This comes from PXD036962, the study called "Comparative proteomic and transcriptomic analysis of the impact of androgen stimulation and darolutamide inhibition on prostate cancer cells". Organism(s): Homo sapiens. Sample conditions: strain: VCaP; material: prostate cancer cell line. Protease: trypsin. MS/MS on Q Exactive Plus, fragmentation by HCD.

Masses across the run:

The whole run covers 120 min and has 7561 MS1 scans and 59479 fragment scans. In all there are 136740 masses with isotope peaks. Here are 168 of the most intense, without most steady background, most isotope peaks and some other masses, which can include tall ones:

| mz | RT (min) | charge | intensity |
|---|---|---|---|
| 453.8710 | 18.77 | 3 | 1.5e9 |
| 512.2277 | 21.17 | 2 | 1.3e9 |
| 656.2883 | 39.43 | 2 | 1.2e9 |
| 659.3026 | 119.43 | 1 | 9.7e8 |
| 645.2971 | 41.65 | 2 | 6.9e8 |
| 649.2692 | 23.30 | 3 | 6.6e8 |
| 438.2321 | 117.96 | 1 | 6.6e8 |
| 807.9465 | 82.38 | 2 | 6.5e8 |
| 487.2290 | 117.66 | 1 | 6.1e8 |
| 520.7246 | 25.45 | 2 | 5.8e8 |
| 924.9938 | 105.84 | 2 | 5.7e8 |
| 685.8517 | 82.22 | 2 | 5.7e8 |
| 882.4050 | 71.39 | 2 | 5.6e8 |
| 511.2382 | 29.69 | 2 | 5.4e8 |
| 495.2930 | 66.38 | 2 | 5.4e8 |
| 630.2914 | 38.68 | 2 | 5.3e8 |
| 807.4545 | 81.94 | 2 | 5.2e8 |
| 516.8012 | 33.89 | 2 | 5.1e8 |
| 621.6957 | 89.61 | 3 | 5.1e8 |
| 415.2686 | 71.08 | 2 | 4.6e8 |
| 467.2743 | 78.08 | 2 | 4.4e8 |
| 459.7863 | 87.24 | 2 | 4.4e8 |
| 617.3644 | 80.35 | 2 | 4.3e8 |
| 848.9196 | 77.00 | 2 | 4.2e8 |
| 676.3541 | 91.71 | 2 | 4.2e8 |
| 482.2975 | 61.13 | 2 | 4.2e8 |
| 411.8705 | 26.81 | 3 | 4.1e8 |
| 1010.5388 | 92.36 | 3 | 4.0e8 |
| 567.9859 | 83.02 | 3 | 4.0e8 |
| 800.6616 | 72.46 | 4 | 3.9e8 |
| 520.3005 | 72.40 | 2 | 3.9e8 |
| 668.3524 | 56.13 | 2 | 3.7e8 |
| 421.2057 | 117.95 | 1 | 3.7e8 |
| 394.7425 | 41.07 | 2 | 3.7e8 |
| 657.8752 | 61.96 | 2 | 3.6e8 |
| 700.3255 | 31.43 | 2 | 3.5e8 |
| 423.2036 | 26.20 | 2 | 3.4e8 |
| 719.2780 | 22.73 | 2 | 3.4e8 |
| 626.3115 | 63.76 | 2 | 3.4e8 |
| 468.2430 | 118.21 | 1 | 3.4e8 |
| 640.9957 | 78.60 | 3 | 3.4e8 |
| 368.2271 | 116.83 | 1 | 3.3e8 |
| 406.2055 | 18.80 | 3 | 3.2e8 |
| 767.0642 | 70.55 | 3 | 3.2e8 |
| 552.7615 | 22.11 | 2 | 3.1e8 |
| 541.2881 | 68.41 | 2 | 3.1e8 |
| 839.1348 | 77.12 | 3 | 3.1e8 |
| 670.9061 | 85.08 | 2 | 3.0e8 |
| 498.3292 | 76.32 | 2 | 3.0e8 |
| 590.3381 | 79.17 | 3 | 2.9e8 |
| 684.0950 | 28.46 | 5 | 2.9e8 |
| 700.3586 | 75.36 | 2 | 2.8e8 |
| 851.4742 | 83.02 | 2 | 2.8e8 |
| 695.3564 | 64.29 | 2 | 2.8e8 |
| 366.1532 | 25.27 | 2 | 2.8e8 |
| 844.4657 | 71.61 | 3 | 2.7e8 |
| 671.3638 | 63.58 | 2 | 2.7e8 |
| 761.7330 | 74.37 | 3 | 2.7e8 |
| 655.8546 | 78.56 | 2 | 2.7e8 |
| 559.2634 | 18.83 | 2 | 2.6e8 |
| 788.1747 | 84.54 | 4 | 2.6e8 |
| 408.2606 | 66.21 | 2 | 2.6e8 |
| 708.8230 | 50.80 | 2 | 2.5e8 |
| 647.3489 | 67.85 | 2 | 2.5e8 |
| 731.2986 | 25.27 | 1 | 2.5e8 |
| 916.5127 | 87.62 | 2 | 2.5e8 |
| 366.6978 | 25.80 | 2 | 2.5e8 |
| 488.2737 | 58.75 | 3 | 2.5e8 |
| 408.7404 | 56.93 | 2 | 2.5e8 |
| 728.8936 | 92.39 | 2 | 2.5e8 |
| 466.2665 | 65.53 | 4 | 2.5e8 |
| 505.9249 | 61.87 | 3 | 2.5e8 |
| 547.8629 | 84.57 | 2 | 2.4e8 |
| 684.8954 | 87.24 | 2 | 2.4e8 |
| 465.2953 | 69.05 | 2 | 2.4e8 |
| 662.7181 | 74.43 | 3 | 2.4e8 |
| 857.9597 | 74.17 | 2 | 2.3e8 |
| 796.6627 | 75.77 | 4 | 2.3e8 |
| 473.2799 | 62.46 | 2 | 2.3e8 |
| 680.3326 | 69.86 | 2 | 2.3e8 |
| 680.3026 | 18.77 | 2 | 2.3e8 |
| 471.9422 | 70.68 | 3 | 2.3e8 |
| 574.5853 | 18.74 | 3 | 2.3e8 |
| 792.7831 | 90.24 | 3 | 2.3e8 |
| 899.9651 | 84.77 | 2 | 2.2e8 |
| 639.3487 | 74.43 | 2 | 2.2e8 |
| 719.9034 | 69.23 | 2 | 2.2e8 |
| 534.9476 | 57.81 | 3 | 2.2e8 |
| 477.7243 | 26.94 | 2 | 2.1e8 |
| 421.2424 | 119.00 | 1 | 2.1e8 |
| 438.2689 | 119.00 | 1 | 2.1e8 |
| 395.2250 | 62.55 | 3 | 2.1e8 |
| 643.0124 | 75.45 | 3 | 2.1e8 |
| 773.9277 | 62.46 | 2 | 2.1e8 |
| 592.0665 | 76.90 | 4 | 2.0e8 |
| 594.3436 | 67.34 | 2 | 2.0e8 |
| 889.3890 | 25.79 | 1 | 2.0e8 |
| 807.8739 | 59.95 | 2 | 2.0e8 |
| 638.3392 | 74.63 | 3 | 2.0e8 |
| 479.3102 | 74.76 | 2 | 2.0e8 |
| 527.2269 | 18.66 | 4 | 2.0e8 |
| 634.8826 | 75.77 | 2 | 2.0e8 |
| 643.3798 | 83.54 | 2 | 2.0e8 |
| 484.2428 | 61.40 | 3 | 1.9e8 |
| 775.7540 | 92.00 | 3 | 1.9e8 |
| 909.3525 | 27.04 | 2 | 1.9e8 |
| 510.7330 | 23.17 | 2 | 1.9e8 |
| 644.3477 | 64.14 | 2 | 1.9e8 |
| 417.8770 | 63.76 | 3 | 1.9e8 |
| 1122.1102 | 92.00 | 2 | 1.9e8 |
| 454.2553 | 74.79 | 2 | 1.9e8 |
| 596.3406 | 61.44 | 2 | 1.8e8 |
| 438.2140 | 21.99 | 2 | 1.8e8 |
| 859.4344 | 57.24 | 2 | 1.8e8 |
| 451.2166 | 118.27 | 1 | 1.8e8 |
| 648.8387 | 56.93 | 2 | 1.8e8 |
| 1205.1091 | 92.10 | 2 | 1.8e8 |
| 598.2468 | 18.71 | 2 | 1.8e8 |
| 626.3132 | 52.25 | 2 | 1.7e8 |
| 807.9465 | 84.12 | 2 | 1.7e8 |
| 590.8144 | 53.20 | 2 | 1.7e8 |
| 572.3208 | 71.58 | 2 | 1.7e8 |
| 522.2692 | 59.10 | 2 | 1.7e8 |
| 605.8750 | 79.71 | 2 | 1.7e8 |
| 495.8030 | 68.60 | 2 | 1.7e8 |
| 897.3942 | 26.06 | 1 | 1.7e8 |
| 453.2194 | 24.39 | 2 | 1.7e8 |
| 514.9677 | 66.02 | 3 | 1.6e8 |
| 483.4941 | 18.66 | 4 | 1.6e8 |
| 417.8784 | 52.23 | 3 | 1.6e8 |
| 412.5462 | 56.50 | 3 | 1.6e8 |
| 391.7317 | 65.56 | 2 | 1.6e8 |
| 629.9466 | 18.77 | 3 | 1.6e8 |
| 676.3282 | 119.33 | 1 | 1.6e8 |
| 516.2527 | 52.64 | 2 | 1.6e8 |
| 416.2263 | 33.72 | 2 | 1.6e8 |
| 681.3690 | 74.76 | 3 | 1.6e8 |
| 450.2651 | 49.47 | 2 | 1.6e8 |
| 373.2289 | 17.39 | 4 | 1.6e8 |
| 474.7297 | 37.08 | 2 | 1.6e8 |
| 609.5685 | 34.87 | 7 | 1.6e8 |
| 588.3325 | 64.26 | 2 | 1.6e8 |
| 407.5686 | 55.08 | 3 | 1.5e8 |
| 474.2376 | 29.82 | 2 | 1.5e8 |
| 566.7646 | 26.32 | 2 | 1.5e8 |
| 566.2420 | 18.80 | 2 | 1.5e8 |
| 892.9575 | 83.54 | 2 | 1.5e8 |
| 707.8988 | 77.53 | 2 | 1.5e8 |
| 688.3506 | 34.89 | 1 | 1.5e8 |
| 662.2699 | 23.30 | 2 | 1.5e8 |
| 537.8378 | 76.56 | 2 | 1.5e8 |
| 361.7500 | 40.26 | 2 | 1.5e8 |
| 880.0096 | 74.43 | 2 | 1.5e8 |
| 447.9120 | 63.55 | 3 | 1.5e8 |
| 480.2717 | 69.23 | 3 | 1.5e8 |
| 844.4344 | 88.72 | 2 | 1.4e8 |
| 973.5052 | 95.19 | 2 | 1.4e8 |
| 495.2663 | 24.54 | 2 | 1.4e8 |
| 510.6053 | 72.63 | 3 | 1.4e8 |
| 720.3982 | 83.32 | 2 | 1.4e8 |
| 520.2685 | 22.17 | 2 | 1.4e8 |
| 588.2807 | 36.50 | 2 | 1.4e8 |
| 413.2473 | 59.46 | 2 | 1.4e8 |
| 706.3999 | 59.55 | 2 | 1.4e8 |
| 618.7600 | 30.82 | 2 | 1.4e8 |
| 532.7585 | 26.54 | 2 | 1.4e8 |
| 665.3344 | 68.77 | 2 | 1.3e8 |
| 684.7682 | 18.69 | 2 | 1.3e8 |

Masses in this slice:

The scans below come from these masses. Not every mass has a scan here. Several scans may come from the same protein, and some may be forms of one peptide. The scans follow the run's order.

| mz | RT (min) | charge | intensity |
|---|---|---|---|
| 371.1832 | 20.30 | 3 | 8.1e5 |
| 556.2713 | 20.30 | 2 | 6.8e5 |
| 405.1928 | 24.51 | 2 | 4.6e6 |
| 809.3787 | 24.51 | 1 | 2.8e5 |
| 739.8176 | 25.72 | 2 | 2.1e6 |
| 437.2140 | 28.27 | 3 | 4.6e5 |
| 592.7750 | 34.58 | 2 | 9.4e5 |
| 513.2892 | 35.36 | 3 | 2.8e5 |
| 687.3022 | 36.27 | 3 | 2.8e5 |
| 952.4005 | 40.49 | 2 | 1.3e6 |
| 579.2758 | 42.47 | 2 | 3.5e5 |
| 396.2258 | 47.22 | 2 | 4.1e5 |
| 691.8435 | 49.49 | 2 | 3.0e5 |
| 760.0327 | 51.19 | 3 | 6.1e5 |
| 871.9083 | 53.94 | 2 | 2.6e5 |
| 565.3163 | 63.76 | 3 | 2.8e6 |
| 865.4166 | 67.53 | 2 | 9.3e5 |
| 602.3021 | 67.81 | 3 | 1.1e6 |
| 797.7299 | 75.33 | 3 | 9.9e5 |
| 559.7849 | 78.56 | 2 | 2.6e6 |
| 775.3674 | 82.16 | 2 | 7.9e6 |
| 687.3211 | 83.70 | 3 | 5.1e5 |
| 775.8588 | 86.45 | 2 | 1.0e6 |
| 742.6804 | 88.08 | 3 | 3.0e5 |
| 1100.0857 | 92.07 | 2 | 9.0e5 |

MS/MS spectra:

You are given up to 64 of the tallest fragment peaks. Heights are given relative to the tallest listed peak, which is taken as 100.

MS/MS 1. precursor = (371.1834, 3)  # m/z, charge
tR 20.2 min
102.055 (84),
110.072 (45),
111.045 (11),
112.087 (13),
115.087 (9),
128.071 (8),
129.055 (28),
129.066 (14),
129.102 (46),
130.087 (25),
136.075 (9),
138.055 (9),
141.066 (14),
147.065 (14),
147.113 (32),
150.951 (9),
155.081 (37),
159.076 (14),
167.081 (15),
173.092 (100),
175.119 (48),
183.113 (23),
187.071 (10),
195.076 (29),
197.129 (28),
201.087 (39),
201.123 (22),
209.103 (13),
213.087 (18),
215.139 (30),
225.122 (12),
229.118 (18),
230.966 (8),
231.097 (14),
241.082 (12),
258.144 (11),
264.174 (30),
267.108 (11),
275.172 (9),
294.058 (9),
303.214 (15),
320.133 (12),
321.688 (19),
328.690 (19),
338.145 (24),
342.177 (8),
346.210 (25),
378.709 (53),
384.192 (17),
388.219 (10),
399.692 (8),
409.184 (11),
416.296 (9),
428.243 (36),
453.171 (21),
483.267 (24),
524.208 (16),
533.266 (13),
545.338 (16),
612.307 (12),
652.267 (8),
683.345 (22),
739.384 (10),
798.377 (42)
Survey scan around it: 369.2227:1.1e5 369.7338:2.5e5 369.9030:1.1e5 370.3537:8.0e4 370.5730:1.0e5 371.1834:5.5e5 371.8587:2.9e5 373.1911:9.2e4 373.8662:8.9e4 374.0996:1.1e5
Fragment annotation: 147.11 y(1) +K; 275.17 y(2) +Q; 346.21 y(3) +A; 483.27 y(4) +H; 612.31 y(5) +E; 683.35 y(6) +A; 342.18 y(6)(2+); 798.38 y(7) +D; 399.69 y(7)(2+); 201.09 b(2) +AE; 129.10 y(1)-H2O; 130.09 y(1)-NH3; 258.14 y(2)-NH3; 173.09 a(2); 320.13 internal AEH-H2O; 338.15 internal AEH; 409.18 internal AEHA; 453.17 internal DAEH; 102.06 immonium E; 110.07 immonium H
Candidates: {"AELDAEHAQK": "very strong, 99%"}
Protein: Dysbindin (DTNBP1, Q96EV8)

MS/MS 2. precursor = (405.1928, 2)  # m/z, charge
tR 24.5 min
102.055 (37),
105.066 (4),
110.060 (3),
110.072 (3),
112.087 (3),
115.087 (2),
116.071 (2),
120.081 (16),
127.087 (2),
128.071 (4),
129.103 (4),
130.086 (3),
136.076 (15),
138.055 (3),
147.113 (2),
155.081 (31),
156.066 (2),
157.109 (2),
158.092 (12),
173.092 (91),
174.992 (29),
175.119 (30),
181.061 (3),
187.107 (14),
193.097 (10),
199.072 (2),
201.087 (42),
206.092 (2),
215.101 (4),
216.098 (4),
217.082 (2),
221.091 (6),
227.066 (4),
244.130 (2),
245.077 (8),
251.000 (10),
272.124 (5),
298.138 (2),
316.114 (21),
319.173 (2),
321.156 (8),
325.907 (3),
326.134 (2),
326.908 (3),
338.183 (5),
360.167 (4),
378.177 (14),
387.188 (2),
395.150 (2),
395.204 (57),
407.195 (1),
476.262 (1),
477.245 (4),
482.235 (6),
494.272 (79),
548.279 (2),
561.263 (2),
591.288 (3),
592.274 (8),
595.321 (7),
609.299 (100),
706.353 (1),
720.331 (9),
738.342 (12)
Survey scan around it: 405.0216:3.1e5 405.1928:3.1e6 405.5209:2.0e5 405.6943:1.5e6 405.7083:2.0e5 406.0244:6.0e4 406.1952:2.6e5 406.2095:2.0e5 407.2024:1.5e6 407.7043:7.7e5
Fragment annotation: 175.12 y(1) +R; 338.18 y(2) +Y; 395.20 y(3) +G; 494.27 y(4) +V; 609.30 y(5) +D; 738.34 y(6) +E; 201.09 b(2) +AE; 316.11 b(3) +D; 157.11 y(1)-H2O; 158.09 y(1)-NH3; 321.16 y(2)-NH3; 378.18 y(3)-NH3; 476.26 y(4)-H2O; 477.25 y(4)-NH3; 591.29 y(5)-H2O; 592.27 y(5)-NH3; 720.33 y(6)-H2O; 173.09 a(2); 187.11 internal DV-CO; 193.10 internal GY-CO; 215.10 internal DV; 217.08 internal ED-CO; 221.09 internal GY; 227.07 internal ED-H2O; 245.08 internal ED; 272.12 internal DVG; 102.06 immonium E; 112.09 immonium R-NH3; 136.08 immonium Y
Candidates: {"AEDVGYR": "very strong, 99%"}
Protein: U3 small nucleolar RNA-associated protein 14 homolog A (UTP14A, Q9BVJ6)

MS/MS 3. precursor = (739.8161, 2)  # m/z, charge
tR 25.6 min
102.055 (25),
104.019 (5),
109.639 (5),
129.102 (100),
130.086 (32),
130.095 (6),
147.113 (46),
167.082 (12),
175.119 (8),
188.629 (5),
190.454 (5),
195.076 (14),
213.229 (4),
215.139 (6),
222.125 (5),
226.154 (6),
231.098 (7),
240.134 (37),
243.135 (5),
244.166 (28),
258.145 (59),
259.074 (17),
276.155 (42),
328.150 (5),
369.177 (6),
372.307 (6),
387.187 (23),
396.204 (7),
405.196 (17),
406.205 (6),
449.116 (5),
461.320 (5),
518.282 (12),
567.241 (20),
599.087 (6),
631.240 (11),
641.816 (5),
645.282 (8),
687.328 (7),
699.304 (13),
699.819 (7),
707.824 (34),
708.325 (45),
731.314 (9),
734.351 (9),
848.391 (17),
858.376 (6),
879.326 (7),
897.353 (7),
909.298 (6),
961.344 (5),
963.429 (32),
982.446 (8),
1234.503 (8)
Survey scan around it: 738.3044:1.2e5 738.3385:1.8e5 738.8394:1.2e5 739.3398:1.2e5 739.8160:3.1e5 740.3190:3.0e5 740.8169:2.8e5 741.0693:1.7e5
Fragment annotation: 147.11 y(1) +K; 276.16 y(2) +E; 405.20 y(3) +E; 518.28 y(4) +L; 734.35 y(6) +SE; 848.39 y(7) +N; 963.43 y(8) +D; 259.07 b(2) +(pyro)-QM(ox); 631.24 b(5) +EKD; 961.34 b(8) +NSE; 129.10 y(1)-H2O; 130.09 y(1)-NH3; 258.15 y(2)-H2O; 387.19 y(3)-H2O; 195.08 b(2)-CH4SO; 567.24 b(5)-CH4SO; 897.35 b(8)-CH4SO; 707.82 prec-CH4SO(2+); 731.31 prec-NH3(2+); 102.06 immonium E; 708.33 prec-CH4SO(2+) 13C
Candidates: {"(pyro)-QM(ox)EKDNSELEEK": "very strong, 99%"}
Protein: DNA repair protein RAD50 (RAD50, Q92878)

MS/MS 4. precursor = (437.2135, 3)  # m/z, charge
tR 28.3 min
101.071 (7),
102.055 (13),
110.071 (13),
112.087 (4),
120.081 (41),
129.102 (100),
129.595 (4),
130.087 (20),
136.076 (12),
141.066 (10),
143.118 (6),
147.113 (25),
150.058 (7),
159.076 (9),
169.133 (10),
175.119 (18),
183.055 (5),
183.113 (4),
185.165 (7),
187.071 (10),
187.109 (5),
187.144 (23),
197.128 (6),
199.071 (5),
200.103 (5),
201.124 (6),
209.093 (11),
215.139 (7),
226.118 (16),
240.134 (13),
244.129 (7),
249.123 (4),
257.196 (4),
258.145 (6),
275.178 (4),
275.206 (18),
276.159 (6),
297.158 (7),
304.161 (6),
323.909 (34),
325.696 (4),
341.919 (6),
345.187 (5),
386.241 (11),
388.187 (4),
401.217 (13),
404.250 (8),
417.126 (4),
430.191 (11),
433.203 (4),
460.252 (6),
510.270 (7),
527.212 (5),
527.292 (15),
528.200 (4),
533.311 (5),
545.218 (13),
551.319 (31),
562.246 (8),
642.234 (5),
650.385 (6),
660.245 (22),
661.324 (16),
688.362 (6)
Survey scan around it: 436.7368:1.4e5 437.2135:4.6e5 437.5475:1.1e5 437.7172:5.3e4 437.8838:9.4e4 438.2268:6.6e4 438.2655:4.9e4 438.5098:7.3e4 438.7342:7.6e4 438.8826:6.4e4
Fragment annotation: 147.11 y(1) +K; 275.21 y(2) +K; 404.25 y(3) +E; 551.32 y(4) +F; 276.16 y(4)(2+); 650.39 y(5) +V; 325.70 y(5)(2+); 244.13 b(2) +DK; 430.19 b(4) +AD; 545.22 b(5) +D; 660.25 b(6) +D; 129.10 y(1)-H2O; 130.09 y(1)-NH3; 257.20 y(2)-H2O; 129.60 y(2)-NH3(2+); 386.24 y(3)-H2O; 533.31 y(4)-H2O; 226.12 b(2)-H2O; 297.16 b(3)-H2O; 527.21 b(5)-H2O; 642.23 b(6)-H2O; 417.13 internal ADDD; 102.06 immonium E; 120.08 immonium F
Candidates: {"DKADDDVFEKK": "very strong, 99%"}
Protein: Eukaryotic translation initiation factor 4 gamma 3 (EIF4G3, O43432)

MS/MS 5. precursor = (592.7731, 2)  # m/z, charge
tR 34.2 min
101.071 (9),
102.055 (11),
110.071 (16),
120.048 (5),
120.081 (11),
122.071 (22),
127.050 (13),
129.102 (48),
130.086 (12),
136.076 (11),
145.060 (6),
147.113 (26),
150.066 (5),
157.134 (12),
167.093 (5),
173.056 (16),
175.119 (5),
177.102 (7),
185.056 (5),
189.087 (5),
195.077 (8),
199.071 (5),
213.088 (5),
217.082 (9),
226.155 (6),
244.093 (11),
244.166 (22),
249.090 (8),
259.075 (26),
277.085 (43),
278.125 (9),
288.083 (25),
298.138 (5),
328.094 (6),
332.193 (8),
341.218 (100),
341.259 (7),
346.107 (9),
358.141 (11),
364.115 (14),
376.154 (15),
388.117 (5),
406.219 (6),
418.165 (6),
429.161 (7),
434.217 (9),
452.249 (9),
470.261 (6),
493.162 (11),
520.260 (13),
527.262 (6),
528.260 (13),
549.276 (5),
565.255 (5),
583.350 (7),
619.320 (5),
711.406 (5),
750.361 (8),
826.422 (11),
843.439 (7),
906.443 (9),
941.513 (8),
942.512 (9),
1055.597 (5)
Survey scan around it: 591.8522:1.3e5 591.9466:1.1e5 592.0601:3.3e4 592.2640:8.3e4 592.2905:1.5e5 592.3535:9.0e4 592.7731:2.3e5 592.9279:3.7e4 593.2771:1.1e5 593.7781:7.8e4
Fragment annotation: 147.11 y(1) +K; 244.17 y(2) +P; 341.22 y(3) +P; 470.26 y(4) +E; 583.35 y(5) +I; 711.41 y(6) +Q; 173.06 b(2) +GD; 288.08 b(3) +D; 129.10 y(1)-H2O; 130.09 y(1)-NH3; 226.16 y(2)-H2O; 452.25 y(4)-H2O; 145.06 a(2); 101.07 immonium Q; 102.06 immonium E
Candidates: {"GDDADQIEPPK": "very strong, 99%"}
Protein: Protein-associating with the carboxyl-terminal domain of ezrin (SCYL3, Q8IZE3)

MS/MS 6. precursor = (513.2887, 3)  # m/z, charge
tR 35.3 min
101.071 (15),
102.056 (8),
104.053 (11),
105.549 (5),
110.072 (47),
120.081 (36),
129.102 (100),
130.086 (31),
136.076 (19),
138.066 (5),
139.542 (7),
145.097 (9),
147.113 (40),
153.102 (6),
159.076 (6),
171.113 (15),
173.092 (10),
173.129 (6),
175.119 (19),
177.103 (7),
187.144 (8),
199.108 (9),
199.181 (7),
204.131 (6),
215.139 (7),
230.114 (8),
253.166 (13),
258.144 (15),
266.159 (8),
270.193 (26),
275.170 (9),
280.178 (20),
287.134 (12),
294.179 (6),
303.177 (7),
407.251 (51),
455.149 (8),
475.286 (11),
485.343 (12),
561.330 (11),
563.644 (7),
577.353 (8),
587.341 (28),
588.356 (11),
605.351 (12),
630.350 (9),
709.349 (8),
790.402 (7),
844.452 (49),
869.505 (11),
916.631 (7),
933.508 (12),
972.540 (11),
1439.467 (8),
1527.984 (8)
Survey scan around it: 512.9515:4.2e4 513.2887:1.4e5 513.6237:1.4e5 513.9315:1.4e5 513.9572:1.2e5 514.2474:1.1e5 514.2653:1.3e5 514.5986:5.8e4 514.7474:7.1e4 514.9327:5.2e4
Fragment annotation: 147.11 y(1) +K; 275.17 y(2) +Q; 475.29 y(4) +SI; 933.51 y(8); 270.19 b(2) +LR; 407.25 b(3) +H; 204.13 b(3)(2+); 605.35 b(5) +PT; 303.18 b(5)(2+); 129.10 y(1)-H2O; 130.09 y(1)-NH3; 258.14 y(2)-NH3; 869.51 y(8)-CH4SO; 253.17 b(2)-NH3; 587.34 b(5)-H2O; 577.35 a(5); 101.07 immonium Q; 104.05 immonium M; 110.07 immonium H
Candidates: {"LRHPTPTM(ox)LSIQK": "very strong, 99%"}
Protein: Transcription elongation regulator 1 (TCERG1, O14776)

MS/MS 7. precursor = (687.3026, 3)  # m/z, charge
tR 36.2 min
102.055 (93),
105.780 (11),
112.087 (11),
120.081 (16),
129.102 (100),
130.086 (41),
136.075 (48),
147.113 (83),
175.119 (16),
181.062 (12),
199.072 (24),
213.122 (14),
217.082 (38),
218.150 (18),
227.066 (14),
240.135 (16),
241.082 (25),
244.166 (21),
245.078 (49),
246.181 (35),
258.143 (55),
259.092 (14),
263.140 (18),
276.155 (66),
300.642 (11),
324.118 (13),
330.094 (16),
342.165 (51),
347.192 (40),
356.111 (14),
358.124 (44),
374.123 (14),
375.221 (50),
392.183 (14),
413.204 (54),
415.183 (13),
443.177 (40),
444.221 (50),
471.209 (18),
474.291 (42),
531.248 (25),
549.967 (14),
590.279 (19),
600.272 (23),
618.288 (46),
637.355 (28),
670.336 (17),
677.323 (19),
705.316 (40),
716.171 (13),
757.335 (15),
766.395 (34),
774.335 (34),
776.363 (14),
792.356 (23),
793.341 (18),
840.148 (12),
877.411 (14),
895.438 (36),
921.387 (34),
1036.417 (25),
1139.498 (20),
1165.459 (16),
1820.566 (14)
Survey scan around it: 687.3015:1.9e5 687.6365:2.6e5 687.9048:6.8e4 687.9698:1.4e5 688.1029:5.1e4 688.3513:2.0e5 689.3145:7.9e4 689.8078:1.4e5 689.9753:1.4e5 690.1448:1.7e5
Fragment annotation: 147.11 y(1) +K; 276.16 y(2) +E; 375.22 y(3) +V; 474.29 y(4) +V; 637.36 y(5) +Y; 766.40 y(6) +E; 895.44 y(7) +E; 1139.50 y(9) +DE; 444.22 b(4); 531.25 b(5) +S; 618.29 b(6) +S; 705.32 b(7) +S; 792.36 b(8) +S; 921.39 b(9) +E; 1036.42 b(10) +D; 1165.46 b(11) +E; 129.10 y(1)-H2O; 130.09 y(1)-NH3; 258.14 y(2)-H2O; 600.27 b(6)-H2O; 300.64 b(6)-H2O(2+); 774.34 b(8)-H2O; 677.32 a(7); 199.07 internal SE-H2O; 217.08 internal SE; 227.07 internal ED-H2O; 241.08 internal EE-H2O; 245.08 internal ED; 259.09 internal EE; 263.14 internal YV; 392.18 internal EYV; 102.06 immonium E; 112.09 immonium R-NH3; 136.08 immonium Y
Candidates: {"RTADSSSSEDEEEYVVEK": "very strong, 99%"}
Protein: Chromobox protein homolog 5 (CBX5, P45973)

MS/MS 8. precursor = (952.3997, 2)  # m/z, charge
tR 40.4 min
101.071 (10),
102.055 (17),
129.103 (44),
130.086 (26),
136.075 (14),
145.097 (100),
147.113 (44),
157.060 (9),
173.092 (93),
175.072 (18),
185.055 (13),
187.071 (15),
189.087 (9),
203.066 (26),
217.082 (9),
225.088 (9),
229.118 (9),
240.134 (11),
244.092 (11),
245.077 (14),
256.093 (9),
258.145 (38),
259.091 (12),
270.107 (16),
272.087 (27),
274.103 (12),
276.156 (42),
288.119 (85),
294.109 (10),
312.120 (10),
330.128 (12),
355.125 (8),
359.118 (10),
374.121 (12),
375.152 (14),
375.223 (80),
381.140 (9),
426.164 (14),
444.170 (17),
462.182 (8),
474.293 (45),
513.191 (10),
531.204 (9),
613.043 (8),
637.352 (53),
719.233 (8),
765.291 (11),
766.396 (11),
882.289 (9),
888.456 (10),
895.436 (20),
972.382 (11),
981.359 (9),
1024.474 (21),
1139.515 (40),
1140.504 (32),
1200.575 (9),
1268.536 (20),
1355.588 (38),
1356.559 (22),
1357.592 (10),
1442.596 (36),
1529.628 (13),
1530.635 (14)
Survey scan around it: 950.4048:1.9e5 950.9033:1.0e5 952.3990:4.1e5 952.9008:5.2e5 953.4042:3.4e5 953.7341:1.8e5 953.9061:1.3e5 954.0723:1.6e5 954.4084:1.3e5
Relative to scan 7, the neutral mass is about 156.10 Da lighter. Shared peaks include scan 7's y(1), y(2), y(3), y(4), y(5), y(6), y(7) and y(9). Shifted by that mass: that scan's b(4) to 288.12 (b(3) here), b(5) to 375.15 (b(4) here), b(6) to 462.18 (b(5) here), b(9) to 765.29 (b(8) here).
Fragment annotation: 147.11 y(1) +K; 276.16 y(2) +E; 375.22 y(3) +V; 474.29 y(4) +V; 637.35 y(5) +Y; 766.40 y(6) +E; 895.44 y(7) +E; 1024.47 y(8) +E; 1139.52 y(9) +D; 1268.54 y(10) +E; 1355.59 y(11) +S; 1442.60 y(12) +S; 1529.63 y(13) +S; 173.09 b(2) +TA; 288.12 b(3) +D; 375.15 b(4) +S; 462.18 b(5) +S; 765.29 b(8) +SSE; 129.10 y(1)-H2O; 130.09 y(1)-NH3; 258.15 y(2)-H2O; 270.11 b(3)-H2O; 444.17 b(5)-H2O; 531.20 b(6)-H2O; 145.10 a(2); 157.06 internal SS-H2O; 175.07 internal SS; 185.06 internal DS-H2O; 187.07 internal AD; 189.09 internal SE-CO; 203.07 internal DS; 217.08 internal SE; 229.12 internal VE; 245.08 internal ED; 256.09 internal ADS-H2O; 259.09 internal EE; 274.10 internal ADS; 374.12 internal EDE; 102.06 immonium E; 136.08 immonium Y; 1530.64 y(13) 13C
Candidates: {"TADSSSSEDEEEYVVEK": "very strong, 99%"}
Protein: Chromobox protein homolog 5 (CBX5, P45973)

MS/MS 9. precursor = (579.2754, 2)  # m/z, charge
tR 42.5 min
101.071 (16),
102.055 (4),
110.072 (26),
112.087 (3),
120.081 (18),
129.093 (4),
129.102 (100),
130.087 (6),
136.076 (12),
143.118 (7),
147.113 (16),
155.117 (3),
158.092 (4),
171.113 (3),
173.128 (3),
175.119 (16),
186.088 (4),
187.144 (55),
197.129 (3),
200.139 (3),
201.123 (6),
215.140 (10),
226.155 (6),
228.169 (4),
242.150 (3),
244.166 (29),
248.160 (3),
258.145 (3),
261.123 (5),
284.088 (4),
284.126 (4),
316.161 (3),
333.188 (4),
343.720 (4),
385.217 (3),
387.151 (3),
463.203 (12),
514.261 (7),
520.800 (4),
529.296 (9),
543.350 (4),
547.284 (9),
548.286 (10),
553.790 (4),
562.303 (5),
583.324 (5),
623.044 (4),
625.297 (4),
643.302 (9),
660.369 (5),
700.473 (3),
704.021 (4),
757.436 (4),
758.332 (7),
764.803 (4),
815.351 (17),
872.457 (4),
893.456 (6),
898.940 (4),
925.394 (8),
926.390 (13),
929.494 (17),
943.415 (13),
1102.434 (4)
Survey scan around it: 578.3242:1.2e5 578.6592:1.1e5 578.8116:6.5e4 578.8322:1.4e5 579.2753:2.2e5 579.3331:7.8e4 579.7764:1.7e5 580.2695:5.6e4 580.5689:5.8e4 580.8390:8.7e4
Fragment annotation: 175.12 y(1) +R; 385.22 y(3) +D(-h2o)L; 514.26 y(4) +E; 643.30 y(5) +E; 758.33 y(6) +D; 815.35 y(7) +G; 943.42 y(8) +Q; 215.14 b(2) +TI; 158.09 y(1)-NH3; 625.30 y(5)-H2O; 925.39 y(8)-H2O; 926.39 y(8)-NH3; 463.20 y(8)-H2O(2+); 197.13 b(2)-H2O; 187.14 a(2); 101.07 immonium Q; 102.06 immonium E; 112.09 immonium R-NH3
Candidates: {"TIQGDEED(-h2o)LR": "strong, 85%"}
Protein: Alpha-soluble NSF attachment protein (NAPA, P54920)

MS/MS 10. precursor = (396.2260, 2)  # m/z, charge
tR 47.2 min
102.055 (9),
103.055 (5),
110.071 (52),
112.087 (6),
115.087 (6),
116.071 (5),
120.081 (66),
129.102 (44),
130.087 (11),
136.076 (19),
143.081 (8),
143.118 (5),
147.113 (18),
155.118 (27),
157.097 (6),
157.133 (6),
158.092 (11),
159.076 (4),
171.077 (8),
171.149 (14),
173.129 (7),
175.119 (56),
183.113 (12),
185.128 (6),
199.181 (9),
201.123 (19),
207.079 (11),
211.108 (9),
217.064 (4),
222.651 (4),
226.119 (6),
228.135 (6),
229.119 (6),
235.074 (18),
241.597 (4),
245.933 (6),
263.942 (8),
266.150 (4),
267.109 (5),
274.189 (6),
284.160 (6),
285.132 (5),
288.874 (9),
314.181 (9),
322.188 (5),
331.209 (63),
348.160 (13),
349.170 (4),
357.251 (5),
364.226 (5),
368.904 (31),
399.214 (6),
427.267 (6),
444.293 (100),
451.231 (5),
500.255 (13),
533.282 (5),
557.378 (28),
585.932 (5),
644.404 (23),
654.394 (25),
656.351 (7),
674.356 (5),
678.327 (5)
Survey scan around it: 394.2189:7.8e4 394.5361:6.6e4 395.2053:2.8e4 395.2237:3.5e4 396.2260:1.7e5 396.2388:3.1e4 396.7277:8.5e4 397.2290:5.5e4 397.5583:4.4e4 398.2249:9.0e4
Fragment annotation: 175.12 y(1) +R; 274.19 y(2) +V; 331.21 y(3) +G; 444.29 y(4) +L; 222.65 y(4)(2+); 557.38 y(5) +I; 644.40 y(6) +S; 235.07 b(2) +M(ox)S; 348.16 b(3) +I; 158.09 y(1)-NH3; 314.18 y(3)-NH3; 427.27 y(4)-NH3; 171.08 b(2)-CH4SO; 217.06 b(2)-H2O; 284.16 b(3)-CH4SO; 500.26 b(5)-H2O; 207.08 a(2); 364.23 prec-CH4SO(2+); 112.09 immonium R-NH3
Candidates: {"M(ox)SILGVR": "very strong, 99%"}
Protein: DNA repair protein RAD50 (RAD50, Q92878)

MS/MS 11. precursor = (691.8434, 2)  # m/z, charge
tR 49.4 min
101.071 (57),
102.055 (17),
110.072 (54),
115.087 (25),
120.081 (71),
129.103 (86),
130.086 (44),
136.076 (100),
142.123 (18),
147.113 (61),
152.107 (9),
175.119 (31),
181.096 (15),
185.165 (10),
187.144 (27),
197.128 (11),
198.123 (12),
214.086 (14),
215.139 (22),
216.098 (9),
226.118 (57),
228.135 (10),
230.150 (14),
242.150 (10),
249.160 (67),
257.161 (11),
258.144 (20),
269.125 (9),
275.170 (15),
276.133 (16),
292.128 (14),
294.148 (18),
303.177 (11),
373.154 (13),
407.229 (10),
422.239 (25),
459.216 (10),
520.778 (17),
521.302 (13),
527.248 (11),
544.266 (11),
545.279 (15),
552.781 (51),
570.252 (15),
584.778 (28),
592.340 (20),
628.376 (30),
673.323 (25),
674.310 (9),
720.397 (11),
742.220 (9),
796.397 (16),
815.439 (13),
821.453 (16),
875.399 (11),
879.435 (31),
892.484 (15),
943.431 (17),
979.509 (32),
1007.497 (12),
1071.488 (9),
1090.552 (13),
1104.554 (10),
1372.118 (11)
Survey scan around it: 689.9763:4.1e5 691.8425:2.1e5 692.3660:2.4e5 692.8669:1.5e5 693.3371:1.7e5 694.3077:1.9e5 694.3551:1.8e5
Fragment annotation: 147.11 y(1) +K; 294.15 y(2) +M(ox); 407.23 y(3) +L; 796.40 y(6) +FNQ; 943.43 y(7) +M(ox); 1071.49 y(8) +Q; 584.78 y(9)(2+) +P; 215.14 b(2) +LT; 129.10 y(1)-H2O; 130.09 y(1)-NH3; 230.15 y(2)-CH4SO; 879.44 y(7)-CH4SO; 1007.50 y(8)-CH4SO; 552.78 y(9)-CH4SO(2+); 197.13 b(2)-H2O; 422.24 b(4)-H2O; 570.25 b(5)-NH3; 187.14 a(2); 373.15 internal PQM(ox); 101.07 immonium Q; 120.08 immonium F
Candidates: {"LTPQM(ox)FNQLM(ox)K": "very strong, 99%"}
Protein: Eukaryotic translation initiation factor 4 gamma 3 (EIF4G3, O43432)

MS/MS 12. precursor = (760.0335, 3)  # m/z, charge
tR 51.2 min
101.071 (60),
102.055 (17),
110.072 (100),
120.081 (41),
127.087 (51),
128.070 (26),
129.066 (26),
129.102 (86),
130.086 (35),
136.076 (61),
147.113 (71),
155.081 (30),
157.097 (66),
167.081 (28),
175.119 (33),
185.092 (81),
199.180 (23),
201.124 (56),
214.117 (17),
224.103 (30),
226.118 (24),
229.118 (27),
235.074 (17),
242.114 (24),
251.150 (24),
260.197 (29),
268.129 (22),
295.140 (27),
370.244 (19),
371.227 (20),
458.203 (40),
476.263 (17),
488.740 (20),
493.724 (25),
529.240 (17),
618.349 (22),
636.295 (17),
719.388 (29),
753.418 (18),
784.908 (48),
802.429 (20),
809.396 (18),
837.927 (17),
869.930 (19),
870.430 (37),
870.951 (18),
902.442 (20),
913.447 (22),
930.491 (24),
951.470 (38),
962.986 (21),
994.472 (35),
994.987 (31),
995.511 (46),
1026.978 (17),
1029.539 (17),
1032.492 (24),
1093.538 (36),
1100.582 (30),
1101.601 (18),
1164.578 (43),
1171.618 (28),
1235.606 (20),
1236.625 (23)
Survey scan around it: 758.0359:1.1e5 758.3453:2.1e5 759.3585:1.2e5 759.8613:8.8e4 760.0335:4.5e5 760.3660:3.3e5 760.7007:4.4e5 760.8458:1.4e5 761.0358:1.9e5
Fragment annotation: 147.11 y(1) +K; 260.20 y(2) +L; 618.35 y(5) +TEQ; 719.39 y(6) +T; 994.47 y(8) +QM(ox); 1093.54 y(9) +V; 1164.58 y(10) +A; 1235.61 y(11) +A; 784.91 y(14)(2+) +PVH; 1026.98 y(18)(2+); 129.07 b(2) +AG; 226.12 b(3) +P; 129.10 y(1)-H2O; 130.09 y(1)-NH3; 370.24 y(3)-H2O; 371.23 y(3)-NH3; 802.43 y(7)-CH4SO; 488.74 y(8)-H2O(2+); 1100.58 y(10)-CH4SO; 1171.62 y(11)-CH4SO; 994.99 y(18)-CH4SO(2+); 295.14 b(4)-H2O; 458.20 b(5)-H2O; 101.07 a(2); 224.10 internal GPS-H2O; 242.11 internal GPS; 102.06 immonium E; 110.07 immonium H; 136.08 immonium Y
Candidates: {"AGPSYSM(ox)PVHAAVQM(ox)TTEQLK": "very strong, 99%"}
Protein: Helicase-like transcription factor (HLTF, Q14527)

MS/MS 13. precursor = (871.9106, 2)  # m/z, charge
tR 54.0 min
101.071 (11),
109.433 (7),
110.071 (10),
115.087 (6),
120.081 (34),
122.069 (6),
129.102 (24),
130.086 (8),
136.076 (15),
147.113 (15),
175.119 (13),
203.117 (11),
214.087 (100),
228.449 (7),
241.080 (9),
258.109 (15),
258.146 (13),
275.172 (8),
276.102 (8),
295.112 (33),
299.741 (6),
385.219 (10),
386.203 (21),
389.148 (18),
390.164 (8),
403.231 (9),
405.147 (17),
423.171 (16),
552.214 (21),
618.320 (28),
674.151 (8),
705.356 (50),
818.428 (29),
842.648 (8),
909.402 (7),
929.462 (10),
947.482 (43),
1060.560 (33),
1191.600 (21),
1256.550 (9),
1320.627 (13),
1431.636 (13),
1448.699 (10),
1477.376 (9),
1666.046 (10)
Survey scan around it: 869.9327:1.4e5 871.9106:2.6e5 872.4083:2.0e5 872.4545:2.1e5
Fragment annotation: 147.11 y(1) +K; 275.17 y(2) +Q; 403.23 y(3) +Q; 618.32 y(5) +SQ; 705.36 y(6) +S; 818.43 y(7) +L; 947.48 y(8) +E; 1060.56 y(9) +I; 1191.60 y(10) +M; 1320.63 y(11) +E; 1448.70 y(12) +Q; 295.11 b(2) +FM(ox); 423.17 b(3) +Q; 552.21 b(4) +E; 129.10 y(1)-H2O; 130.09 y(1)-NH3; 258.15 y(2)-NH3; 385.22 y(3)-H2O; 386.20 y(3)-NH3; 929.46 y(8)-H2O; 258.11 internal QE; 276.10 internal M(ox)Q; 389.15 internal QEM; 405.15 internal M(ox)QE; 101.07 immonium Q; 120.08 immonium F
Candidates: {"FM(ox)QEMIELSSQQQK": "very strong, 99%"}
Protein: ER degradation-enhancing alpha-mannosidase-like protein 3 (EDEM3, Q9BZQ6)

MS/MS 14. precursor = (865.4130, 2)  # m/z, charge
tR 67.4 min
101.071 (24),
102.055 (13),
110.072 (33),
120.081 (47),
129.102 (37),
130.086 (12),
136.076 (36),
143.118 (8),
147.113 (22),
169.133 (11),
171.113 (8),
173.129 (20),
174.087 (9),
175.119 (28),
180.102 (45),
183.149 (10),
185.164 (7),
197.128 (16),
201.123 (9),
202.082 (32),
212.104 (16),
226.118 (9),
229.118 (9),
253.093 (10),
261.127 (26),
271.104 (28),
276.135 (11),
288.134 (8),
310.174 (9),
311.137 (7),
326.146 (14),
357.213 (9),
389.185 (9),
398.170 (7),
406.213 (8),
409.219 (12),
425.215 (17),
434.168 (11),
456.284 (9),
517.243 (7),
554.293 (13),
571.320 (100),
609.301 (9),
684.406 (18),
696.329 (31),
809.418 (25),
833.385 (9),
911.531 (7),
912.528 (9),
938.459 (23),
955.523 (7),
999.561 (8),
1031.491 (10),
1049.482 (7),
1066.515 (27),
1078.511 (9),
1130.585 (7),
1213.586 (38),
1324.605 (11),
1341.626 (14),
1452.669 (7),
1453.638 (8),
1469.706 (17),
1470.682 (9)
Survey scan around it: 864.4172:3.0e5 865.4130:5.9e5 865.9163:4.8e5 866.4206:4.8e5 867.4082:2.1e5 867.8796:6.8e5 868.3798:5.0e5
Fragment annotation: 175.12 y(1) +R; 409.22 y(3) +FS; 609.30 y(5) +AE; 696.33 y(6) +S; 809.42 y(7) +L; 938.46 y(8) +E; 1066.52 y(9) +Q; 1213.59 y(10) +F; 1469.71 y(12) +QQ; 261.13 b(2) +IM(ox); 389.19 b(3) +Q; 517.24 b(4) +Q; 1049.48 y(9)-NH3; 1324.61 y(11)-NH3; 1452.67 y(12)-NH3; 197.13 b(2)-CH4SO; 101.07 immonium Q; 102.06 immonium E; 120.08 immonium F
Candidates: {"IM(ox)QQFQELSAEFSR": "very strong, 99%"}
Protein: Guanine nucleotide exchange protein SMCR8 (SMCR8, Q8TEV9)

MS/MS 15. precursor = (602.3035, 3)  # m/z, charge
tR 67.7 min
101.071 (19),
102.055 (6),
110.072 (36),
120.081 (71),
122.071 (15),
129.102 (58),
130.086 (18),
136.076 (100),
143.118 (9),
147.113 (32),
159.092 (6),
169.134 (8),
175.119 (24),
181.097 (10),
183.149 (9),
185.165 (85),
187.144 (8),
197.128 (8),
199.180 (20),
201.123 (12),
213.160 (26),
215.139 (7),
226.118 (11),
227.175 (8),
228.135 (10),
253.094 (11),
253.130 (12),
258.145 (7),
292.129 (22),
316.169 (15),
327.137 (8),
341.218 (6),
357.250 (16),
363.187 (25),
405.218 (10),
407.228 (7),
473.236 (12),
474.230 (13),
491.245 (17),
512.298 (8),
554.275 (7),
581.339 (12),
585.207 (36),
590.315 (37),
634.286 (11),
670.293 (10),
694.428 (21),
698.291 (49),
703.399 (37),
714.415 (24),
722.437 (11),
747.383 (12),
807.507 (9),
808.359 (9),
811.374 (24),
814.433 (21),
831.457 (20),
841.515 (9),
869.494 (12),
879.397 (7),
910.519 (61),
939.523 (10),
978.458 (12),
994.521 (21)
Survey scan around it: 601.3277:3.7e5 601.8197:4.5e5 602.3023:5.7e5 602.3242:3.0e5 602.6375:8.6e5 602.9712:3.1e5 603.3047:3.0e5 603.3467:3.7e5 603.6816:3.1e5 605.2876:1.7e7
Fragment annotation: 147.11 y(1) +K; 363.19 y(3) +SE; 491.25 y(4) +Q; 590.32 y(5) +V; 703.40 y(6) +L; 831.46 y(7) +Q; 994.52 y(8) +Y; 253.09 b(2) +DH; 585.21 b(5) +M(ox)GQ; 698.29 b(6) +L; 811.37 b(7) +L; 129.10 y(1)-H2O; 130.09 y(1)-NH3; 258.15 y(2)-H2O; 473.24 y(4)-H2O; 814.43 y(7)-NH3; 407.23 y(7)-H2O(2+); 670.29 a(6); 341.22 internal QLV; 101.07 immonium Q; 102.06 immonium E; 110.07 immonium H; 136.08 immonium Y
Candidates: {"DHM(ox)GQLLYQLVQSEK": "very strong, 99%"}
Protein: Eukaryotic translation initiation factor 4 gamma 3 (EIF4G3, O43432)

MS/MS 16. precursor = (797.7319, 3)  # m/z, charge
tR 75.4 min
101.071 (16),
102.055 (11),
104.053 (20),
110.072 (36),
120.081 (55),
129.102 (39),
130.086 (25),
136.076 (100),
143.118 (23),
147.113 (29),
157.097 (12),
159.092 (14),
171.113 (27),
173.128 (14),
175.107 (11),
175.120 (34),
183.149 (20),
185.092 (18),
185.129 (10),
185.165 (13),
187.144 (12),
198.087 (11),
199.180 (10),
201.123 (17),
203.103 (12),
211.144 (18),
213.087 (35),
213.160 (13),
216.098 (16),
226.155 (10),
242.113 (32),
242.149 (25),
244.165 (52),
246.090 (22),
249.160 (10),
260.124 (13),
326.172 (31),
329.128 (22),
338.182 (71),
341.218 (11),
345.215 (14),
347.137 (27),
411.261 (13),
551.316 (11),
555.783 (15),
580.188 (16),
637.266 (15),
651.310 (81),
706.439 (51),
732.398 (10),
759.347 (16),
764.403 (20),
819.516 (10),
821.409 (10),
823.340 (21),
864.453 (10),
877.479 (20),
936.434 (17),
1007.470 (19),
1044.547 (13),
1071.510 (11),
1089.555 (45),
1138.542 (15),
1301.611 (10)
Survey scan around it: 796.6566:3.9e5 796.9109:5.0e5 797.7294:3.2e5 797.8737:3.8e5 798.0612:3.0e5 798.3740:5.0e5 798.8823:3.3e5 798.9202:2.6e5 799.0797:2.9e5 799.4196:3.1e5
Fragment annotation: 175.12 y(1) +R; 338.18 y(2) +Y; 651.31 y(5) +PTD; 764.40 y(6) +L; 877.48 y(7) +L; 1089.56 y(9) +PD; 171.11 b(2) +LG; 821.41 b(8); 1138.54 b(11) +M(ox)GL; 1301.61 b(12) +Y; 1007.47 b(10)-H2O; 143.12 a(2); 244.17 a(3); 326.17 internal PDL; 104.05 immonium M; 110.07 immonium H; 136.08 immonium Y
Candidates: {"LGTDPTHVM(ox)GLYPDLLPTDYR selected as M+1": "strong, 90%"}
Protein: Vam6/Vps39-like protein (VPS39, Q96JC1)

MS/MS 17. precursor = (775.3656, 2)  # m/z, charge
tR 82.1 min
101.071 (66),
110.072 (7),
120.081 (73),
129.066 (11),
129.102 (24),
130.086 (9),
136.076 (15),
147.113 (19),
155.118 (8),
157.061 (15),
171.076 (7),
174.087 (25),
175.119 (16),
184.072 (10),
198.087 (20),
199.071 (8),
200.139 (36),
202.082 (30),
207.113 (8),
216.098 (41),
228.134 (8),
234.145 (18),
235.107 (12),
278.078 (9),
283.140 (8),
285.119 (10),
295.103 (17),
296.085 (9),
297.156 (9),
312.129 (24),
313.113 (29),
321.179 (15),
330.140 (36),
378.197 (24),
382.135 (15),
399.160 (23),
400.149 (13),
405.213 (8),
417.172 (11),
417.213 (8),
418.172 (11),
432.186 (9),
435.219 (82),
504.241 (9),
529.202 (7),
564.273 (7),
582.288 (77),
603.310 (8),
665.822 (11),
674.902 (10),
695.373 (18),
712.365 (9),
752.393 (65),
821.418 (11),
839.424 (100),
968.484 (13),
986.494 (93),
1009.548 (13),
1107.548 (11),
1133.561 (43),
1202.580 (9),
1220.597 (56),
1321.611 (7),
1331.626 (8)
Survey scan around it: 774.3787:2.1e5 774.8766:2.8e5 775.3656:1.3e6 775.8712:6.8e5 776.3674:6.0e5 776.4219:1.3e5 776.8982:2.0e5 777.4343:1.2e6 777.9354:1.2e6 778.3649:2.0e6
Fragment annotation: 147.11 y(1) +K; 234.15 y(2) +S; 321.18 y(3) +S; 378.20 y(4) +G; 435.22 y(5) +G; 582.29 y(6) +F; 695.37 y(7) +L; 752.39 y(8) +G; 839.42 y(9) +S; 986.49 y(10) +F; 1133.56 y(11) +F; 1220.60 y(12) +S; 202.08 b(2) +NS; 330.14 b(3) +Q; 417.17 b(4) +S; 129.10 y(1)-H2O; 130.09 y(1)-NH3; 417.21 y(5)-H2O; 564.27 y(6)-H2O; 821.42 y(9)-H2O; 968.48 y(10)-H2O; 1202.58 y(12)-H2O; 1331.63 y(13)-NH3; 665.82 y(13)-H2O(2+); 184.07 b(2)-H2O; 312.13 b(3)-H2O; 313.11 b(3)-NH3; 399.16 b(4)-H2O; 400.15 b(4)-NH3; 174.09 a(2); 198.09 internal SQ-H2O; 207.11 internal SF-CO; 216.10 internal SQ; 235.11 internal SF; 405.21 internal FSGL; 101.07 immonium Q; 120.08 immonium F
Candidates: {"NSQSFFSGLFGGSSK": "very strong, 99%"}
Protein: Alpha-soluble NSF attachment protein (NAPA, P54920)

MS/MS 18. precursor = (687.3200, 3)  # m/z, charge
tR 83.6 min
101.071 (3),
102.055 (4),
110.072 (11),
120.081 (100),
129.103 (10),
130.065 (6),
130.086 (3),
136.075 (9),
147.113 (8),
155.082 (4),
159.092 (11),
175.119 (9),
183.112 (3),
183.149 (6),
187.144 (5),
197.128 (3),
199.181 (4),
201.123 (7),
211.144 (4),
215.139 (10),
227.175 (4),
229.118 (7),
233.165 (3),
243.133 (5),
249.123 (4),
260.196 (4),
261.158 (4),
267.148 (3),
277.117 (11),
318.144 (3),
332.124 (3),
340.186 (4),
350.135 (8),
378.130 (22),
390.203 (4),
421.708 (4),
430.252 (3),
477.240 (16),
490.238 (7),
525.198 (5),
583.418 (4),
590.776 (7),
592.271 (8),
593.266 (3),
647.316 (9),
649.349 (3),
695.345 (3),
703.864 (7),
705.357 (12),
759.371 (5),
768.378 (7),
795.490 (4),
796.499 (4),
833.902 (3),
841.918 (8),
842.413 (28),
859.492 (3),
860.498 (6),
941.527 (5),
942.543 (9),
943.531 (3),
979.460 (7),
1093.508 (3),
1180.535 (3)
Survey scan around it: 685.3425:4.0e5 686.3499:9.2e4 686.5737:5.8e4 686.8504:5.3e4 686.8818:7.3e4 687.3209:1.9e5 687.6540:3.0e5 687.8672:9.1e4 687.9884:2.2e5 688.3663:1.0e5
Fragment annotation: 175.12 y(1) +R; 390.20 y(3) +QS; 477.24 y(4) +S; 592.27 y(5) +D; 705.36 y(6) +L; 842.41 y(7) +H; 421.71 y(7)(2+); 979.46 y(8) +H; 490.24 y(8)(2+); 1093.51 y(9) +N; 1180.54 y(10) +S; 590.78 y(10)(2+); 647.32 y(11)(2+) +L; 703.86 y(12)(2+) +L; 768.38 y(13)(2+) +E; 841.92 y(14)(2+) +F; 378.13 b(3) +(fo)-SDF; 525.20 b(4) +F; 695.35 y(12)-NH3(2+); 759.37 y(13)-H2O(2+); 350.14 a(3); 183.11 internal LS-H2O; 199.18 internal LL-CO; 201.12 internal LS; 215.14 internal EL-CO; 227.18 internal LL; 229.12 internal LD; 243.13 internal EL; 249.12 internal FE-CO; 277.12 internal FE; 101.07 immonium Q; 102.06 immonium E; 110.07 immonium H; 120.08 immonium F
Candidates: {"(fo)-SDFFELLSNHHLDSQSR": "strong, 85%"}
Protein: Transcription elongation regulator 1 (TCERG1, O14776)

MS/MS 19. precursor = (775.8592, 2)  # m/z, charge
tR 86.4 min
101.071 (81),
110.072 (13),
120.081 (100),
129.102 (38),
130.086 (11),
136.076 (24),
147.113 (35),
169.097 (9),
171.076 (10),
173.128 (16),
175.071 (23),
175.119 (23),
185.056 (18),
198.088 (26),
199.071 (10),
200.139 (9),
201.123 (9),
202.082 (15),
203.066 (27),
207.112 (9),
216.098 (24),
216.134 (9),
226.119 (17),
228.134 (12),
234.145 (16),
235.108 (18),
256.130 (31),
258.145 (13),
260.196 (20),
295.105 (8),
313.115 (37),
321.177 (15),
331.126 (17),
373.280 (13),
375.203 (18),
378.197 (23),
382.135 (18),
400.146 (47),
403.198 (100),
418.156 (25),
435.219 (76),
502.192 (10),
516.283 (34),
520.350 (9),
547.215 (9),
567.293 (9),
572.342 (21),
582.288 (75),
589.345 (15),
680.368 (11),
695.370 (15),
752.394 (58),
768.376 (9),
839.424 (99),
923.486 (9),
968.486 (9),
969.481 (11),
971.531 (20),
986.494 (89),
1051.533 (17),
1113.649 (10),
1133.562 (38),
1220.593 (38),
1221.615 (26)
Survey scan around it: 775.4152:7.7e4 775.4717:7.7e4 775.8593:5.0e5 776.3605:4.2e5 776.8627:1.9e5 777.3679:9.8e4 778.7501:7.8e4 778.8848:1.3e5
Relative to scan 17, the neutral mass is about 0.99 Da heavier. The peaks in common include that scan's y(5), y(6), y(7), y(8), y(9), y(10), y(11) and y(12). Moved by the same mass: that scan's b(2) to 203.07, b(3) to 331.13, b(4) to 418.16.
Fragment annotation: 147.11 y(1) +K; 234.15 y(2) +S; 321.18 y(3) +S; 378.20 y(4) +G; 435.22 y(5) +G; 582.29 y(6) +F; 695.37 y(7) +L; 752.39 y(8) +G; 839.42 y(9) +S; 986.49 y(10) +F; 1133.56 y(11) +F; 1220.59 y(12) +S; 203.07 b(2) +N(deam)S; 331.13 b(3) +Q; 418.16 b(4) +S; 129.10 y(1)-H2O; 130.09 y(1)-NH3; 216.13 y(2)-H2O; 968.49 y(10)-H2O; 185.06 b(2)-H2O; 313.12 b(3)-H2O; 400.15 b(4)-H2O; 547.22 b(5)-H2O; 175.07 a(2); 198.09 internal SQ-H2O; 202.08 internal GGS; 207.11 internal SF-CO; 216.10 internal SQ; 235.11 internal SF; 258.15 internal SGL; 375.20 internal GLFG; 101.07 immonium Q; 120.08 immonium F
Candidates: {"N(deam)SQSFFSGLFGGSSK": "very strong, 98%"}
Protein: Alpha-soluble NSF attachment protein (NAPA, P54920)

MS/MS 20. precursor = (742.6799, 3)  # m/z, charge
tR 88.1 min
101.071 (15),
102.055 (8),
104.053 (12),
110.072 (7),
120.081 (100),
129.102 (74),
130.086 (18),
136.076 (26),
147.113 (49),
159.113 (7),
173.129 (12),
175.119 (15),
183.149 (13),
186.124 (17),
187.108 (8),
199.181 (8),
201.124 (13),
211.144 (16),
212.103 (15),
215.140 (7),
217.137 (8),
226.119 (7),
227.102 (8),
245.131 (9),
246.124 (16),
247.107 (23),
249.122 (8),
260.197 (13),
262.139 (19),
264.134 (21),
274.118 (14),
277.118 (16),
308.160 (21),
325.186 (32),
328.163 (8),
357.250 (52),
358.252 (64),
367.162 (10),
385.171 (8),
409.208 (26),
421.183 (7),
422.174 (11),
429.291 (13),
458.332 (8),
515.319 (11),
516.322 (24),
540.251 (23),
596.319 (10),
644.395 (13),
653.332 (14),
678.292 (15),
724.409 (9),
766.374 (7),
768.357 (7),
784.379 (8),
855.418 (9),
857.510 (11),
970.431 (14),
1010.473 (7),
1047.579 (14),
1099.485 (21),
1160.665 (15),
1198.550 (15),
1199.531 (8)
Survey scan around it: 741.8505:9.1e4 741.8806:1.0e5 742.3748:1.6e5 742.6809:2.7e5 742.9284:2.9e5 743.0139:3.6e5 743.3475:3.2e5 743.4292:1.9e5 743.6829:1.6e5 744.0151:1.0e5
Fragment annotation: 147.11 y(1) +K; 262.14 y(2) +D; 409.21 y(3) +F; 540.25 y(4) +M; 653.33 y(5) +L; 784.38 y(6) +M; 855.42 y(7) +A; 970.43 y(8) +D; 1099.49 y(9) +E; 1198.55 y(10) +V; 129.10 y(1)-H2O; 130.09 y(1)-NH3; 766.37 y(6)-H2O; 274.12 b(2)-H2O; 421.18 b(3)-H2O; 422.17 b(3)-NH3; 678.29 b(5)-H2O; 1010.47 b(8)-H2O; 101.07 a(1); 264.13 a(2); 186.12 internal GK; 217.14 internal ML-CO; 245.13 internal ML; 249.12 internal FE-CO; 277.12 internal FE; 102.06 immonium E; 104.05 immonium M; 120.08 immonium F; 136.08 immonium Y
Candidates: {"QYFEQFGKVEDAMLMFDK": "very strong, 99%"}
Protein: RNA-binding protein Musashi homolog 2 (MSI2, Q96DH6)

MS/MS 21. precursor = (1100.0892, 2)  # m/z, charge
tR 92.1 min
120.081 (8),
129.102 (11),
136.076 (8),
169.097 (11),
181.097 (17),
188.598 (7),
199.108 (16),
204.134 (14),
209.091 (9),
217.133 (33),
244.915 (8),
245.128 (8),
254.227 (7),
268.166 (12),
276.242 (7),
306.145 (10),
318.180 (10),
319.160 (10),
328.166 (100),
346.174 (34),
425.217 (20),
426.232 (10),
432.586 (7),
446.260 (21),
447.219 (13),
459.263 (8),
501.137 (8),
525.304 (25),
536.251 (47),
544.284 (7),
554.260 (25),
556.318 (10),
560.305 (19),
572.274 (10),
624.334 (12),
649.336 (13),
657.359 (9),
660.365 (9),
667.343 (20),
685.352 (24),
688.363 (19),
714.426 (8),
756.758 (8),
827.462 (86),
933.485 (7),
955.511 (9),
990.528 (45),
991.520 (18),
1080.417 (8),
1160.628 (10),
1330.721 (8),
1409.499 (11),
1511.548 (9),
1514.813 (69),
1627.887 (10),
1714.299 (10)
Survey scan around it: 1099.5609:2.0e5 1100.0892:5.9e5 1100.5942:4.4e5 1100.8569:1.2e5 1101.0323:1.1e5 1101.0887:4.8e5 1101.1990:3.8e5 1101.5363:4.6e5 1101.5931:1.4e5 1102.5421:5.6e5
Fragment annotation: 204.13 y(2) +GK; 319.16 y(3) +D; 447.22 y(4) +Q; 560.31 y(5) +L; 827.46 y(8) +PAV; 990.53 y(9) +Y; 1160.63 y(11) +AV; 1330.72 y(13) +GL; 1514.81 y(15) +PS; 1627.89 y(16) +L; 572.27 b(5); 685.35 b(6) +L; 129.10 y(1)-H2O; 657.36 y(13)-NH3(2+); 209.09 b(2)-H2O; 306.15 b(3)-H2O; 554.26 b(5)-H2O; 667.34 b(6)-H2O; 199.11 a(2); 169.10 internal PA; 217.13 internal PF-CO; 245.13 internal PF; 268.17 internal PAV; 328.17 internal PFT-H2O; 346.17 internal PFT; 426.23 internal PSGLA; 459.26 internal PFTL; 525.30 internal PSGLAV; 624.33 internal PAVLQD; 120.08 immonium F; 136.08 immonium Y
Candidates: {"EPPFTLPSGLAVYPAVLQDGK": "very strong, 99%"}
Protein: Protein-associating with the carboxyl-terminal domain of ezrin (SCYL3, Q8IZE3)

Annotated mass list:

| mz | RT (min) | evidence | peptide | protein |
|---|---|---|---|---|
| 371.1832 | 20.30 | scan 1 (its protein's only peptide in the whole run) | AELDAEHAQK | DTNBP1 (rests on one peptide) |
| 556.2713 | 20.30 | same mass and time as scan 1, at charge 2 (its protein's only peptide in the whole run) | AELDAEHAQK | DTNBP1 (rests on one peptide) |
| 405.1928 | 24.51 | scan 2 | AEDVGYR | UTP14A |
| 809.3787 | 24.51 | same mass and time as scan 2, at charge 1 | AEDVGYR | UTP14A |
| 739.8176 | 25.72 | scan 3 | (pyro)-QM(ox)EKDNSELEEK | RAD50 |
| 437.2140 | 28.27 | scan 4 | DKADDDVFEKK | EIF4G3 |
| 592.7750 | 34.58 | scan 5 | GDDADQIEPPK | SCYL3 |
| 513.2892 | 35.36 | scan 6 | LRHPTPTM(ox)LSIQK | TCERG1 |
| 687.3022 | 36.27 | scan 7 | RTADSSSSEDEEEYVVEK | CBX5 |
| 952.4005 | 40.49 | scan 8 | TADSSSSEDEEEYVVEK | CBX5 |
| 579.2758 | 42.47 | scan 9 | TIQGDEED(-h2o)LR | NAPA |
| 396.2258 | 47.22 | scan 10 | M(ox)SILGVR | RAD50 |
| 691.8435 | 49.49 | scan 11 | LTPQM(ox)FNQLM(ox)K | EIF4G3 |
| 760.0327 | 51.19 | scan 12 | AGPSYSM(ox)PVHAAVQM(ox)TTEQLK | HLTF |
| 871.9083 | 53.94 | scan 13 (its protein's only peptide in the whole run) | FM(ox)QEMIELSSQQQK | EDEM3 (rests on one peptide) |
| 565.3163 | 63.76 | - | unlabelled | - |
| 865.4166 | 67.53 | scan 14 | IM(ox)QQFQELSAEFSR | SMCR8 |
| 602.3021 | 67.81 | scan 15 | DHM(ox)GQLLYQLVQSEK | EIF4G3 |
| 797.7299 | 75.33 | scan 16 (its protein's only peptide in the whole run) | LGTDPTHVM(ox)GLYPDLLPTDYR selected as M+1 | VPS39 (rests on one peptide) |
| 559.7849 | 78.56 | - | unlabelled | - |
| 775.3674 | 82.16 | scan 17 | NSQSFFSGLFGGSSK | NAPA |
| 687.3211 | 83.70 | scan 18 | (fo)-SDFFELLSNHHLDSQSR | TCERG1 |
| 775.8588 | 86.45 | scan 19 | N(deam)SQSFFSGLFGGSSK | NAPA |
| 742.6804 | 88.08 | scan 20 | QYFEQFGKVEDAMLMFDK | MSI2 |
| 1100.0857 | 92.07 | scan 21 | EPPFTLPSGLAVYPAVLQDGK | SCYL3 |

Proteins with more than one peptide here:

- Scans 3 and 10: 2 peptides of DNA repair protein RAD50 (RAD50, Q92878). These scans cover residues 7-13 and 281-292 of its 1312 residues.
- Scans 4, 11 and 15: 3 peptides of Eukaryotic translation initiation factor 4 gamma 3 (EIF4G3, O43432). These scans cover residues 765-775, 848-858 and 1275-1289 of its 1585 residues.
- Scans 5 and 21: 2 peptides of Protein-associating with the carboxyl-terminal domain of ezrin (SCYL3, Q8IZE3). These scans cover residues 15-35 and 629-639 of its 742 residues.
- Scans 6 and 18: 2 peptides of Transcription elongation regulator 1 (TCERG1, O14776). These scans cover residues 587-599 and 797-813 of its 1098 residues.
- Scans 7 and 8: 2 peptides of Chromobox protein homolog 5 (CBX5, P45973). These scans cover residues 7-24 of its 191 residues.
- Scans 9, 17 and 19: 2 peptides of Alpha-soluble NSF attachment protein (NAPA, P54920). These scans cover residues 23-37 and 286-295 of its 295 residues.